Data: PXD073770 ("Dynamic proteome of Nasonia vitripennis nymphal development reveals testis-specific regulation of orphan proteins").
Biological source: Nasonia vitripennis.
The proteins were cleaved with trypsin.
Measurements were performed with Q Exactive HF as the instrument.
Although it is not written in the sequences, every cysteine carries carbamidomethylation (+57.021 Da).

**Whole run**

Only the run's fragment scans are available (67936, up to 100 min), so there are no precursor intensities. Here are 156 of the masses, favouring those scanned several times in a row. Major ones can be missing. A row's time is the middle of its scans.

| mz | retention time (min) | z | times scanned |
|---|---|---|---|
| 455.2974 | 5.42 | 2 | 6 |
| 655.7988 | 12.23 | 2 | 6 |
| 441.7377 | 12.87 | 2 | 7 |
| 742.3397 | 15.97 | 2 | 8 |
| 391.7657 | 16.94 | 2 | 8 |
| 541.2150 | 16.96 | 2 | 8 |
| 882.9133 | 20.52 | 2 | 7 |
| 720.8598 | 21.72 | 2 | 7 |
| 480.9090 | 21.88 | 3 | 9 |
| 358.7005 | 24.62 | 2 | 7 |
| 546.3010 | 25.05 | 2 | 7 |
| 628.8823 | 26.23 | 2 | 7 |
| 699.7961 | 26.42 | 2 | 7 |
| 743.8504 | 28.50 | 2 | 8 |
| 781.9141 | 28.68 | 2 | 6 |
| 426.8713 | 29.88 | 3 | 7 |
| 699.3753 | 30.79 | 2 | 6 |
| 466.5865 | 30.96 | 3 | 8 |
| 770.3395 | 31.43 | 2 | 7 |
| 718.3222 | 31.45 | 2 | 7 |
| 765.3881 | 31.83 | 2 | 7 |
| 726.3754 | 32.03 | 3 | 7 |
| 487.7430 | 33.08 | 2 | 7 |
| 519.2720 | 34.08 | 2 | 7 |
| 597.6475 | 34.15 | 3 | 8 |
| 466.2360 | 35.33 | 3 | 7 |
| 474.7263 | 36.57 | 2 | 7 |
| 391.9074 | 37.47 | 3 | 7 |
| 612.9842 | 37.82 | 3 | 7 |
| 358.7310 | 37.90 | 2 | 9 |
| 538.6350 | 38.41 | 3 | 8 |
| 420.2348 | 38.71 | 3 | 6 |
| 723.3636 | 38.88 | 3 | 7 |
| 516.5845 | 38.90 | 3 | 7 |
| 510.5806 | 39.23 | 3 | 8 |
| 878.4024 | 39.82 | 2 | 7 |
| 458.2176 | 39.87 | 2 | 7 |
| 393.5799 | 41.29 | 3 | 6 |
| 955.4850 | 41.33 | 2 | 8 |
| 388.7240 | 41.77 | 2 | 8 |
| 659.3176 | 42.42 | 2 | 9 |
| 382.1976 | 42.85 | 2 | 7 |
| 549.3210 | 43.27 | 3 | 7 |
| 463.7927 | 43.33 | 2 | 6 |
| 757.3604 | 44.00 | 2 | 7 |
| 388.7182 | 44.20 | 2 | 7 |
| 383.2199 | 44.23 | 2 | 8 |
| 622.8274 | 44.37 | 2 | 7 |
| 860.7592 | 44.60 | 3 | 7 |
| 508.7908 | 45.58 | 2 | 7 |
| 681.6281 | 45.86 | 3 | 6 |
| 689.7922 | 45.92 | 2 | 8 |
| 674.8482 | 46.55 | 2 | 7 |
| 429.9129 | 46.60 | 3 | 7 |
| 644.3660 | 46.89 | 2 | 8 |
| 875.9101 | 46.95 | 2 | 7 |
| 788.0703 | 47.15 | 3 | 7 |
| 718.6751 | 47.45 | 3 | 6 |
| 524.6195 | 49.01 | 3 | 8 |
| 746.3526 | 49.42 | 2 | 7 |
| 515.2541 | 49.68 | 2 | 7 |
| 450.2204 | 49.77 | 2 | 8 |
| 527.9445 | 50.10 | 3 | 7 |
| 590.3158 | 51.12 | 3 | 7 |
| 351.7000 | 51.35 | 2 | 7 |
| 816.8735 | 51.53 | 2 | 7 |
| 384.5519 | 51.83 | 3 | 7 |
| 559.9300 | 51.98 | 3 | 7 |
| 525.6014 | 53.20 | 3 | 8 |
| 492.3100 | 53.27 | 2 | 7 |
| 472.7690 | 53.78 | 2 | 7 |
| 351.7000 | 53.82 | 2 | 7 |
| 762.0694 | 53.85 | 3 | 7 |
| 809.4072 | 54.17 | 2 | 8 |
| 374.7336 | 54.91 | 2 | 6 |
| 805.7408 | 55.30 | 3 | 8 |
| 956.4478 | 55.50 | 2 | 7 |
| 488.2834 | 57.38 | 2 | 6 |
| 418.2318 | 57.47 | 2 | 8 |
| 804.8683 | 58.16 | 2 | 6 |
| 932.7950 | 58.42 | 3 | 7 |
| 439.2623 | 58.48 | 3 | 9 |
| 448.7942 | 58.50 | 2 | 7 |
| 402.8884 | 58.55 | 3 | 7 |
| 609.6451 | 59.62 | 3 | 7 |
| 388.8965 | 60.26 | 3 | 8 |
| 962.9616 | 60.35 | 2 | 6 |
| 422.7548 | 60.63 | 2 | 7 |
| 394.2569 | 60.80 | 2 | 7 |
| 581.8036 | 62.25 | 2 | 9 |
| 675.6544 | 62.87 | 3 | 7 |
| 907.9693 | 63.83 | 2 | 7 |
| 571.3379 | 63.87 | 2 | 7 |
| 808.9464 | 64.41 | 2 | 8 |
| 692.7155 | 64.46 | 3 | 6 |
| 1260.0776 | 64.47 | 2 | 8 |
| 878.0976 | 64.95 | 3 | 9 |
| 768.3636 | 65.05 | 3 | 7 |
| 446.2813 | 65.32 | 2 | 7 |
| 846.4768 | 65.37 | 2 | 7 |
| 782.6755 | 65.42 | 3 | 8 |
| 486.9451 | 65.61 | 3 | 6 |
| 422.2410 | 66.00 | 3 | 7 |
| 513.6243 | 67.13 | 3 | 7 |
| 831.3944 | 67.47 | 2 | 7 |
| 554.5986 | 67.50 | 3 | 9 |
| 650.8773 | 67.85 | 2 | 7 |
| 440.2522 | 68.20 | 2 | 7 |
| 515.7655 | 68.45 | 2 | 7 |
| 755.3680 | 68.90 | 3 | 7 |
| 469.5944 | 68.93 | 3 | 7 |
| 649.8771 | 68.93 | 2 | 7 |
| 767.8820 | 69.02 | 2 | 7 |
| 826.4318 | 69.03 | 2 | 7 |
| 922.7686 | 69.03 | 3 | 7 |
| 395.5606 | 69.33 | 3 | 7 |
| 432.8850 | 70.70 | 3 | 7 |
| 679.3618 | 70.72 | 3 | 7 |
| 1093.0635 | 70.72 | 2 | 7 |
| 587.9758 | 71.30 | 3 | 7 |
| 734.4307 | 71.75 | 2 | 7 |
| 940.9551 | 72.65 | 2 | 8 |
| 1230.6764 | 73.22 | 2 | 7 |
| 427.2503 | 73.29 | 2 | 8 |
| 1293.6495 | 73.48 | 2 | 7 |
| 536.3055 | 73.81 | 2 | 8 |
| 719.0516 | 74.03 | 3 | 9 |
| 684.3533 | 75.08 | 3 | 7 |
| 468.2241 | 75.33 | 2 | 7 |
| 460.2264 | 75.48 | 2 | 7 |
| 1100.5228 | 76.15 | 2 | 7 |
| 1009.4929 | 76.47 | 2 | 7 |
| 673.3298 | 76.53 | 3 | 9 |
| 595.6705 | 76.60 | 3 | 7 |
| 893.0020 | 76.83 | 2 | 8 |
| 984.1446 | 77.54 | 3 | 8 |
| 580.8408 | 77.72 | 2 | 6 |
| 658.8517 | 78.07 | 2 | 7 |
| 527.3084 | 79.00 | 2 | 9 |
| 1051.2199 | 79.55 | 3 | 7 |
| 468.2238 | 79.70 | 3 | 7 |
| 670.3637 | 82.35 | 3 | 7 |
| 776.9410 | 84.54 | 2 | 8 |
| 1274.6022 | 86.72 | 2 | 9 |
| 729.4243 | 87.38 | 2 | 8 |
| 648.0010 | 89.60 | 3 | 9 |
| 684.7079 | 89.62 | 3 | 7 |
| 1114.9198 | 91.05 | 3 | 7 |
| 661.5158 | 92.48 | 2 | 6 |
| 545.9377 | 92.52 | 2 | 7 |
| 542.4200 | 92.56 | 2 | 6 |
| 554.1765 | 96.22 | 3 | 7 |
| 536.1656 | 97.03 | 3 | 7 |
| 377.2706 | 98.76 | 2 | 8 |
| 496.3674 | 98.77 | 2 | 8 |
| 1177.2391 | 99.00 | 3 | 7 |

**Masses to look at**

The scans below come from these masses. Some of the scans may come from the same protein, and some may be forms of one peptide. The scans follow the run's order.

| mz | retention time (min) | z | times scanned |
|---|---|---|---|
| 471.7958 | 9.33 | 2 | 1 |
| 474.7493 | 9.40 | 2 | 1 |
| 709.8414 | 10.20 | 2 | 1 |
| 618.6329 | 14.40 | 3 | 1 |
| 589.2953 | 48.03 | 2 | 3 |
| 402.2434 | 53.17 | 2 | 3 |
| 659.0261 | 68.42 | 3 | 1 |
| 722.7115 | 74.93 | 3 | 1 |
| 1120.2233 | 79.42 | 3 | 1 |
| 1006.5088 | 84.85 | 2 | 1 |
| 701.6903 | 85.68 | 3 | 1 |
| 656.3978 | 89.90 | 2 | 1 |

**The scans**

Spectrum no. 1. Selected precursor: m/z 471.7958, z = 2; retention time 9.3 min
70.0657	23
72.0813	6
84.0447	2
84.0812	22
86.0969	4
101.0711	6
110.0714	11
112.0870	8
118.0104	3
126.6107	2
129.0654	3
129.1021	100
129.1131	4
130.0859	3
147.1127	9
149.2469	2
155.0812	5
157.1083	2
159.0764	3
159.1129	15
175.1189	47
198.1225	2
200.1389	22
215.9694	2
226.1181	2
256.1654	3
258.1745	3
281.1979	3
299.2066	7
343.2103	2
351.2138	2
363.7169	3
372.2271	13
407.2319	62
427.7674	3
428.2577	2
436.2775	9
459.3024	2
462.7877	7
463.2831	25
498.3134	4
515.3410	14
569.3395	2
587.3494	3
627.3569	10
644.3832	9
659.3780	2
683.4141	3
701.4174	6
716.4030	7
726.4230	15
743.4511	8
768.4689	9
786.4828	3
Fragment assignments:
175.1189: y1
515.3410: y4
258.1745: y4^2
644.3832: y5
743.4511: y6
372.2271: y6^2
436.2775: y7^2
200.1389: b2
299.2066: b3
768.4689: b7
157.1083: y1-H2O
498.3134: y4-NH3
627.3569: y5-NH3
726.4230: y6-NH3
363.7169: y6-NH3^2
427.7674: y7-NH3^2
281.1979: b3-H2O
462.7877: precursor-H2O^2
463.2831: precursor-NH3^2
72.0813: imm. V
84.0447: imm. E-H2O
84.0812: imm. K-NH3
86.0969: imm. L/I
112.0870: imm. R-NH3
129.1131: imm. R
Candidate peptides:
* AKVEAIRR, probability 99%

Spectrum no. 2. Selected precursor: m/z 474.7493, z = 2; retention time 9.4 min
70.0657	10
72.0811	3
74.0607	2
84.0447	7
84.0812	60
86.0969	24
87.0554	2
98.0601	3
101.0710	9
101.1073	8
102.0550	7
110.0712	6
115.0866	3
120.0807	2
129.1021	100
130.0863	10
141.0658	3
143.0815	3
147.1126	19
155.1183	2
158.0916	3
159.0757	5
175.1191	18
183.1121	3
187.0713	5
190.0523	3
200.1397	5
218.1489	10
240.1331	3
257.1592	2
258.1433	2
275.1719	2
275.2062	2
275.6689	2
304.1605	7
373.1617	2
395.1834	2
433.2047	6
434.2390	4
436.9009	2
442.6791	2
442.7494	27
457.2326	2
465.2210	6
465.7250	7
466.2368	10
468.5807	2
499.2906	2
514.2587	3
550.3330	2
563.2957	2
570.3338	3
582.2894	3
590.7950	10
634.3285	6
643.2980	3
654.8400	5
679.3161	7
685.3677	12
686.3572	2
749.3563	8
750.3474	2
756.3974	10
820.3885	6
Fragment assignments:
175.1191: y1
563.2957: y4
634.3285: y5
749.3563: y6
820.3885: y7
200.1397: b2
499.2906: b5
158.0916: y1-NH3
570.3338: y5-CH4SO
756.3974: y7-CH4SO
183.1121: b2-NH3
101.1073: a1
442.7494: precursor-CH4SO^2
466.2368: precursor-NH3^2
84.0447: imm. Q-NH3
84.0812: imm. K-NH3
86.0969: imm. L/I
101.0710: imm. Q
Candidate peptides:
* KADALQM(+15.99)R, probability 99%

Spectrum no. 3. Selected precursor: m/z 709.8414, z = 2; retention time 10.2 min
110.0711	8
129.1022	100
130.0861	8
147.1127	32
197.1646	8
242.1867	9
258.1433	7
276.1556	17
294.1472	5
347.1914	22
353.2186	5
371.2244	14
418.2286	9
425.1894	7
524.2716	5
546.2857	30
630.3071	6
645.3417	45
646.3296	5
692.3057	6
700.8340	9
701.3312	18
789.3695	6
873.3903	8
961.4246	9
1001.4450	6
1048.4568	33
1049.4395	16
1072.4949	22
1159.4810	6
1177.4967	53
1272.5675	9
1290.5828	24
Fragment assignments:
147.1127: y1
276.1556: y2
347.1914: y3
418.2286: y4
546.2857: y6
789.3695: y8
961.4246: y10
1048.4568: y11
1177.4967: y12
1290.5828: y13
242.1867: b2
371.2244: b3
630.3071: b6
873.3903: b8
1001.4450: b10
1072.4949: b11
1272.5675: b13
129.1022: y1-H2O
130.0861: y1-NH3
258.1433: y2-H2O
1159.4810: y12-H2O
353.2186: b3-H2O
700.8340: precursor-H2O^2
701.3312: precursor-NH3^2
Candidate peptides:
* KLESGDQDGAAAEK, probability 99%

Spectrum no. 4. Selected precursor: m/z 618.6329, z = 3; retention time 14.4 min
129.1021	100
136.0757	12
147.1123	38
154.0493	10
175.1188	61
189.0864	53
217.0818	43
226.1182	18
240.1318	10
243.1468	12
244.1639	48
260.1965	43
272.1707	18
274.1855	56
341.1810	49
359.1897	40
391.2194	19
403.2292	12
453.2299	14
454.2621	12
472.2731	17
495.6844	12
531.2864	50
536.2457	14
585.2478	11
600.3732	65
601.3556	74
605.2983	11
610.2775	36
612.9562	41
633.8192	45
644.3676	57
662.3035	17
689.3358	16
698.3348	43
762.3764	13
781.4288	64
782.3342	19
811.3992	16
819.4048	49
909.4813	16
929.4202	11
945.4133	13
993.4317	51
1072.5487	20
Fragment assignments:
175.1188: y1
274.1855: y2
403.2292: y3
531.2864: y4
644.3676: y5
781.4288: y6
391.2194: y6^2
909.4813: y7
1072.5487: y8
605.2983: y9^2
633.8192: y10^2
698.3348: y11^2
762.3764: y12^2
819.4048: y13^2
217.0818: b2
782.3342: b7
945.4133: b8
662.3035: b11^2
689.3358: y11-H2O^2
189.0864: a2
612.9562: precursor-NH3^3
136.0757: imm. Y
Candidate peptides:
* SENKEGHYQHLQEVR, probability 99%

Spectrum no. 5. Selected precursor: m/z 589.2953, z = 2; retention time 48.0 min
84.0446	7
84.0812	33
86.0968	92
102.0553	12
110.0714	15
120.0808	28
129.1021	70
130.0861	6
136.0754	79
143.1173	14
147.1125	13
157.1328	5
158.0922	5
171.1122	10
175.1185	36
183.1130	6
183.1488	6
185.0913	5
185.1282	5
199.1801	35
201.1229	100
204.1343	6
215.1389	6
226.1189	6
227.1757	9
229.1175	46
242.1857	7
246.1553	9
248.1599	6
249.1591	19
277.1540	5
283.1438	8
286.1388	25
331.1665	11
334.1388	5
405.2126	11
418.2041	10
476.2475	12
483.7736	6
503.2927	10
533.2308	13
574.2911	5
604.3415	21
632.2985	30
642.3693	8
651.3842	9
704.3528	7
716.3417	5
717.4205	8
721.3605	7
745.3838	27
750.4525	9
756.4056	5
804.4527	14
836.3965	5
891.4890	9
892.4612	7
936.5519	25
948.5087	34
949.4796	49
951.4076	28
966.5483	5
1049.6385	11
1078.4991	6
Fragment assignments:
175.1185: y1
418.2041: y3
533.2308: y4
632.2985: y5
745.3838: y6
949.4796: y8
229.1175: b2
286.1388: b3
158.0922: y1-NH3
201.1229: a2
334.1388: int(EGF)
84.0446: imm. E-H2O
86.0968: imm. L/I
102.0553: imm. E
120.0808: imm. F
Candidate peptides:
* VEGFIVDQDR, probability 99%

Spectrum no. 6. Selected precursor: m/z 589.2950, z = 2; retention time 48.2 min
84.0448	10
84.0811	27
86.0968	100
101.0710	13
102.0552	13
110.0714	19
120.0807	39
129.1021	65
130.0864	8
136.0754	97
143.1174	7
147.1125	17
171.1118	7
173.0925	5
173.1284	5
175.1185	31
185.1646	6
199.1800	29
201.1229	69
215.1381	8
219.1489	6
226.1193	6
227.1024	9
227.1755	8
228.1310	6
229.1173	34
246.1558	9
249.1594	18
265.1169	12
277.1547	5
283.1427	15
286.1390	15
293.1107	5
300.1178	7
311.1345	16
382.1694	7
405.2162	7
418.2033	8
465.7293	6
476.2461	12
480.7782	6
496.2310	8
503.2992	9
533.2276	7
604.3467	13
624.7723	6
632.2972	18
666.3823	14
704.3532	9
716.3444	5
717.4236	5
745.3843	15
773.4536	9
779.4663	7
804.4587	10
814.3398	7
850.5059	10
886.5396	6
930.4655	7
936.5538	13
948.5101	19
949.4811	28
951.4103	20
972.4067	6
The same precursor as scan 5 and at about the same time. Recurring here: that scan's b2, b3, y1, y3, y4, y5, y6 and y8.
Fragment assignments:
175.1185: y1
418.2033: y3
533.2276: y4
632.2972: y5
745.3843: y6
949.4811: y8
229.1173: b2
286.1390: b3
201.1229: a2
84.0448: imm. E-H2O
86.0968: imm. L/I
101.0710: imm. Q
102.0552: imm. E
120.0807: imm. F
Candidate peptides:
* VEGFIVDQDR, probability 99%

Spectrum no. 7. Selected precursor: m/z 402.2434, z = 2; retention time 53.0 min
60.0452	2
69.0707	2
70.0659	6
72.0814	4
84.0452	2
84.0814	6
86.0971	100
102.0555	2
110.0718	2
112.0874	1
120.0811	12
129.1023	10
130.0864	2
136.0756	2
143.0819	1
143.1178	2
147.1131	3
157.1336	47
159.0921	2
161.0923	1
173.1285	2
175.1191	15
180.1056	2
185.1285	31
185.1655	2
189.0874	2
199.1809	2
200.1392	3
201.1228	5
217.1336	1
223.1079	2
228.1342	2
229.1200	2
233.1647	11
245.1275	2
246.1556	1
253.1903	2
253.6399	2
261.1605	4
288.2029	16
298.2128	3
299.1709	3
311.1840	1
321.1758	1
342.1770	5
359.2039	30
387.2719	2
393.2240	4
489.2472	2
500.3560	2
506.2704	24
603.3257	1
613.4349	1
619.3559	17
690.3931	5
Fragment assignments:
175.1191: y1
359.2039: y3
506.2704: y4
253.6399: y4^2
619.3559: y5
690.3931: y6
185.1285: b2
298.2128: b3
245.1275: y2-NH3
342.1770: y3-NH3
489.2472: y4-NH3
157.1336: a2
233.1647: int(IF-CO)
261.1605: int(IF)
60.0452: imm. S
70.0659: imm. P
86.0971: imm. L/I
112.0874: imm. R-NH3
120.0811: imm. F
Candidate peptides:
* LAIFPSR, probability 99%

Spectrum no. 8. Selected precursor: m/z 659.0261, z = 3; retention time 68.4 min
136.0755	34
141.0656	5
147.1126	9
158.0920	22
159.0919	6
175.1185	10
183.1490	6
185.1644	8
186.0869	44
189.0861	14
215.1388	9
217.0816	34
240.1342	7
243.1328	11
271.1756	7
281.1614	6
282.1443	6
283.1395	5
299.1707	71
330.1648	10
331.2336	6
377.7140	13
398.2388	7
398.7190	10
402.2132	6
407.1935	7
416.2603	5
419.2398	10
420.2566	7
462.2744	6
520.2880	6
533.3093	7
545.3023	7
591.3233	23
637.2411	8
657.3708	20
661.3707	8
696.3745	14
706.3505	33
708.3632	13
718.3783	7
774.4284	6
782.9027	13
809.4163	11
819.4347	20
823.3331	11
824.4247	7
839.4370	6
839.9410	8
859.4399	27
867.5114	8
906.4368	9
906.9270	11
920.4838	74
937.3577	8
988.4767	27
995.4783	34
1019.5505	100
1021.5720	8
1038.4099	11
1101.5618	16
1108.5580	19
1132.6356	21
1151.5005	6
Fragment assignments:
175.1185: y1
416.2603: y3
545.3023: y4
708.3632: y5
809.4163: y6
995.4783: y8
1108.5580: y9
657.3708: b6
377.7140: b7^2
867.5114: b8
158.0920: y1-NH3
136.0755: imm. Y
Candidate peptides:
* LGKPFNPLLGETYELQR, probability 99%
Probable second peptide in the scan: NAIVTIDATPFR, 2+, precursor 659.36. Ions: b2 186.0869, b3 299.1707, b4 398.2388, y3 419.2398, y4 520.2880, y5 591.3233, y6 706.3505, y7 819.4347, y8 920.4838, y9 1019.5505, y10 1132.6356

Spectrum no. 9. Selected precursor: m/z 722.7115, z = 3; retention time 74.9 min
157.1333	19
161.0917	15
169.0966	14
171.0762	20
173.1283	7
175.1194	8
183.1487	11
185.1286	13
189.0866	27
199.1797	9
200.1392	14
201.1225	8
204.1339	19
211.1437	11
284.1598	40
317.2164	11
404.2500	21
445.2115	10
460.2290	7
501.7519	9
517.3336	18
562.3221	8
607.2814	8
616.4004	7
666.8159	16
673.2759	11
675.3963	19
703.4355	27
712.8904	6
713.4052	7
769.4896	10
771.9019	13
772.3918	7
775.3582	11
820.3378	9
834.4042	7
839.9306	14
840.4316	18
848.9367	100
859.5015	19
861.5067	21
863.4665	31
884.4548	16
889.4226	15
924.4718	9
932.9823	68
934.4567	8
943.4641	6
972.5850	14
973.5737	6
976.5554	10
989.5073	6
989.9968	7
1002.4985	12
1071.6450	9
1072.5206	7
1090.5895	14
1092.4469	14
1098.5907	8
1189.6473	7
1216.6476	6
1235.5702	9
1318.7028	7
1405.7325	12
Fragment assignments:
204.1339: y2
317.2164: y3
404.2500: y4
517.3336: y5
616.4004: y6
703.4355: y7
863.4665: y8
976.5554: y9
1090.5895: y10
1318.7028: y12
1405.7325: y13
771.9019: y14^2
848.9367: y16^2
884.4548: y17^2
932.9823: y18^2
189.0866: b2
839.9306: y16-H2O^2
924.4718: y18-NH3^2
171.0762: b2-H2O
284.1598: b3-H2O
161.0917: a2
169.0966: int(PA)
173.1283: int(SL-CO)
183.1487: int(LP-CO)
201.1225: int(SL)
211.1437: int(LP)
460.2290: int(PAPGH)
607.2814: int(PGHSEV)
840.4316: y16-H2O^2 M+1
Candidate peptides:
* TSLPAPGHSEVNLCSVLSLGK, probability 99%

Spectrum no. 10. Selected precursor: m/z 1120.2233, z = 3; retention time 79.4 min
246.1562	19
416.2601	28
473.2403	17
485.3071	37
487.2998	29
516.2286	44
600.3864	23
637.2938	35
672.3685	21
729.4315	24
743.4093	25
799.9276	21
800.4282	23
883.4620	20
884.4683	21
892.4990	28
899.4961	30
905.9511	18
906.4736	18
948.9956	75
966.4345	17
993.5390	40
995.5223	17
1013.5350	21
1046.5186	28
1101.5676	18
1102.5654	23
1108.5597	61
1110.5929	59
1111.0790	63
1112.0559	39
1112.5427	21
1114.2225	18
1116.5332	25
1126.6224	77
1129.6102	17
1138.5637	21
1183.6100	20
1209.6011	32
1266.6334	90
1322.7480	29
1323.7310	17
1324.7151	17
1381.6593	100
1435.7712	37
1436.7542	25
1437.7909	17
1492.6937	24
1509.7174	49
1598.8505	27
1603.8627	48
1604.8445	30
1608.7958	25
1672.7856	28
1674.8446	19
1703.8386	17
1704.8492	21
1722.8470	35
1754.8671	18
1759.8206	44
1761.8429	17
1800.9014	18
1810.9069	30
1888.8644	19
Fragment assignments:
246.1562: y2
416.2601: y4
487.2998: y5
600.3864: y6
729.4315: y7
892.4990: y8
993.5390: y9
1108.5597: y10
1209.6011: y11
1266.6334: y12
1381.6593: y13
1509.7174: y14
1672.7856: y15
1759.8206: y16
1888.8644: y17
1116.5332: y20^2
672.3685: b6
743.4093: b7
800.4282: b8
899.4961: b9
1013.5350: b10
1126.6224: b11
1322.7480: b13
1598.8505: b15
799.9276: b15^2
1046.5186: b19^2
1492.6937: y14-NH3
995.5223: b10-H2O
1114.2225: precursor-NH3^3
473.2403: int(PVFE)
Candidate peptides:
* SKKDNVAGVNLPVFESYQDGTDTYELAGLAR picked at isotope +1, probability 99%

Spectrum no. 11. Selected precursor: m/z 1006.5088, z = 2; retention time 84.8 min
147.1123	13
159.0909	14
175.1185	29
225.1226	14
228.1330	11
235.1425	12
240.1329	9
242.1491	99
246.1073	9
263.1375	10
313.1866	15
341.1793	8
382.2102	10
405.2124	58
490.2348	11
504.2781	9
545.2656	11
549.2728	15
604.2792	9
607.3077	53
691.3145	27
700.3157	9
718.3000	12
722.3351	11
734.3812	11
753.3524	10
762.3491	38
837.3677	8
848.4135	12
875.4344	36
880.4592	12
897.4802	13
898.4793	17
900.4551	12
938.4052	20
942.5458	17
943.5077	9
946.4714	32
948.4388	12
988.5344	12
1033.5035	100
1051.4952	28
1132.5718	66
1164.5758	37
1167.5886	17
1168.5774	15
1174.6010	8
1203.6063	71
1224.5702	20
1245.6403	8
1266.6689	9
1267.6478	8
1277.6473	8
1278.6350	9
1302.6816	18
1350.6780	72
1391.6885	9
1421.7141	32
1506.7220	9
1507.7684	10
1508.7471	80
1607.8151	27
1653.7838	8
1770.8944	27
Fragment assignments:
175.1185: y1
490.2348: y3
604.2792: y4
691.3145: y5
762.3491: y6
875.4344: y7
946.4714: y8
1033.5035: y9
1132.5718: y10
1203.6063: y11
1350.6780: y12
1421.7141: y13
1508.7471: y14
1607.8151: y15
242.1491: b2
405.2124: b3
504.2781: b4
880.4592: b8
225.1226: b2-NH3
235.1425: int(YV-CO)
263.1375: int(YV)
159.0909: imm. W
Candidate peptides:
* LQYVSAFAVSALASNWER, probability 90%
Probable second peptide in the scan: SGTIFDNILLTDDPEYAK, 2+, precursor 1006.50. Ions: y1 147.1123, b3 246.1073, y5 607.3077, y6 722.3351, b8 848.4135, y8 938.4052, y9 1051.4952, y10 1164.5758, y13 1506.7220

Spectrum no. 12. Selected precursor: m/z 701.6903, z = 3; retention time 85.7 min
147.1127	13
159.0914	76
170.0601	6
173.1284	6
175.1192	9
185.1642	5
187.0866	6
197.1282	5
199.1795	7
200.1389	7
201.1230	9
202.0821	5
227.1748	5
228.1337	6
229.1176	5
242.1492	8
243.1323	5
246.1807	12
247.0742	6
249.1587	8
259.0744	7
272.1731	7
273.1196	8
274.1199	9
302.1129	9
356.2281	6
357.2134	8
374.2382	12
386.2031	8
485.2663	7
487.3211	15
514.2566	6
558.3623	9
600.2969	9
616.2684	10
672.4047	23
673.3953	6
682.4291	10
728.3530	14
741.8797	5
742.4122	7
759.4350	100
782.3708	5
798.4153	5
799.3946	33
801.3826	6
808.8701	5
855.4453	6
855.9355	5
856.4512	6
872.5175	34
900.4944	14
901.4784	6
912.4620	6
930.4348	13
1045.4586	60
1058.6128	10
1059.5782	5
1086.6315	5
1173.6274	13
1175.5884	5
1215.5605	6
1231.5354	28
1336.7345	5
Fragment assignments:
147.1127: y1
246.1807: y2
374.2382: y3
487.3211: y4
558.3623: y5
672.4047: y6
759.4350: y7
872.5175: y8
1058.6128: y9
1173.6274: y10
485.2663: b5
600.2969: b6
728.3530: b7
799.3946: b8
930.4348: b9
1045.4586: b10
1231.5354: b11
616.2684: b11^2
808.8701: b15^2
356.2281: y3-H2O
357.2134: y3-NH3
742.4122: y7-NH3
801.3826: y14-NH3^2
782.3708: b8-NH3
173.1284: int(LS-CO)
200.1389: int(QV-CO)
201.1230: int(LS)
202.0821: int(SN)
228.1337: int(QV)
229.1176: int(LD)
242.1492: int(LQ)
247.0742: int(MD)
273.1196: int(SNA)
274.1199: int(DW-CO)
302.1129: int(DW)
386.2031: int(LSNA)
159.0914: imm. W
Candidate peptides:
* KGEGLDQAMDWLSNALQVK, probability 99%

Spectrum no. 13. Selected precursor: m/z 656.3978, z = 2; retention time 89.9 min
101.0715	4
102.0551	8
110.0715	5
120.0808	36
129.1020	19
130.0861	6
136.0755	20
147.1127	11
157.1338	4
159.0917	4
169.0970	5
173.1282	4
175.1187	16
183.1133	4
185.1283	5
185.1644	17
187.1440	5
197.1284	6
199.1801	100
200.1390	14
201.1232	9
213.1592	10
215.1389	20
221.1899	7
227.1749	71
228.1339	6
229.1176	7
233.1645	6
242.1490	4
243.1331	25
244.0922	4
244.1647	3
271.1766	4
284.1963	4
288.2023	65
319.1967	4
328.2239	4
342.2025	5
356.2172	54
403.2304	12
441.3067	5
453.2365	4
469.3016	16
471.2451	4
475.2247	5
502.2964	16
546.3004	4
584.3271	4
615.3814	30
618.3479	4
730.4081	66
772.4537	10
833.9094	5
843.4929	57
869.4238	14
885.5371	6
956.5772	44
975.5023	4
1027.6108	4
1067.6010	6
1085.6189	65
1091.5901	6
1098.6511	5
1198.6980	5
Fragment assignments:
175.1187: y1
288.2023: y2
403.2304: y3
502.2964: y4
615.3814: y5
730.4081: y6
843.4929: y7
956.5772: y8
1085.6189: y9
1198.6980: y10
227.1749: b2
356.2172: b3
469.3016: b4
271.1766: y2-NH3
1067.6010: y9-H2O
199.1801: a2
328.2239: a3
441.3067: a4
185.1644: int(LV-CO)
201.1232: int(LD-CO)
213.1592: int(LV)
215.1389: int(LE-CO)
229.1176: int(LD)
243.1331: int(LE)
342.2025: int(LLD)
471.2451: int(ELLD)
102.0551: imm. E
Candidate peptides:
* LLELLDLVDLR, probability 99%

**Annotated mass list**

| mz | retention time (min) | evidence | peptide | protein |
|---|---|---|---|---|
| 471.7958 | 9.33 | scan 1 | AKVEAIRR | Uncharacterized protein (A0A7M7G1U6) |
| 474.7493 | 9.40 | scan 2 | KADALQM(+15.99)R | Uncharacterized protein (A0A7M7G1U6) |
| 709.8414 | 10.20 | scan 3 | KLESGDQDGAAAEK | Oxysterol-binding protein (A0A7M7QFW3) |
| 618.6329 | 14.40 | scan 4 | SENKEGHYQHLQEVR | Uncharacterized protein (A0A7M7R1K5) |
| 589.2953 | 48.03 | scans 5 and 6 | VEGFIVDQDR | Oxysterol-binding protein (A0A7M7QFW3) |
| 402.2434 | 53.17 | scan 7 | LAIFPSR | Uncharacterized protein (A0A7M7G1U6) |
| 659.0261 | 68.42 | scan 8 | LGKPFNPLLGETYELQR | Oxysterol-binding protein (A0A7M7QFW3) |
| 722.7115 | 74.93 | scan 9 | TSLPAPGHSEVNLCSVLSLGK | Oxysterol-binding protein (A0A7M7QFW3) |
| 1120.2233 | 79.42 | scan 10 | SKKDNVAGVNLPVFESYQDGTDTYELAGLAR picked at isotope +1 | Uncharacterized protein (A0A7M7G1U6) |
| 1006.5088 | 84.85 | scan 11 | LQYVSAFAVSALASNWER | Oxysterol-binding protein (A0A7M7QFW3) |
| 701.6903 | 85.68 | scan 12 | KGEGLDQAMDWLSNALQVK | ADP-ribosylation factor-like protein 1 (A0A7M7G224) |
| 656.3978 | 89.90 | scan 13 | LLELLDLVDLR | Uncharacterized protein (A0A7M7R1K5) |

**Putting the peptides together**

- Scans 1, 2, 7 and 10: 4 peptides of Uncharacterized protein (100119832, A0A7M7G1U6). These scans cover residues 7-13, 36-43, 96-126 and 214-221 of its 248 residues.
- Scans 3, 5, 6, 8, 9 and 11: 5 peptides of Oxysterol-binding protein (100124041, A0A7M7QFW3). These scans cover residues 25-45, 89-123, 239-248 and 383-396 of its 455 residues.
- Scans 4 and 13: 2 peptides of Uncharacterized protein (A0A7M7R1K5). These scans cover residues 606-616 and 733-747 of its 759 residues.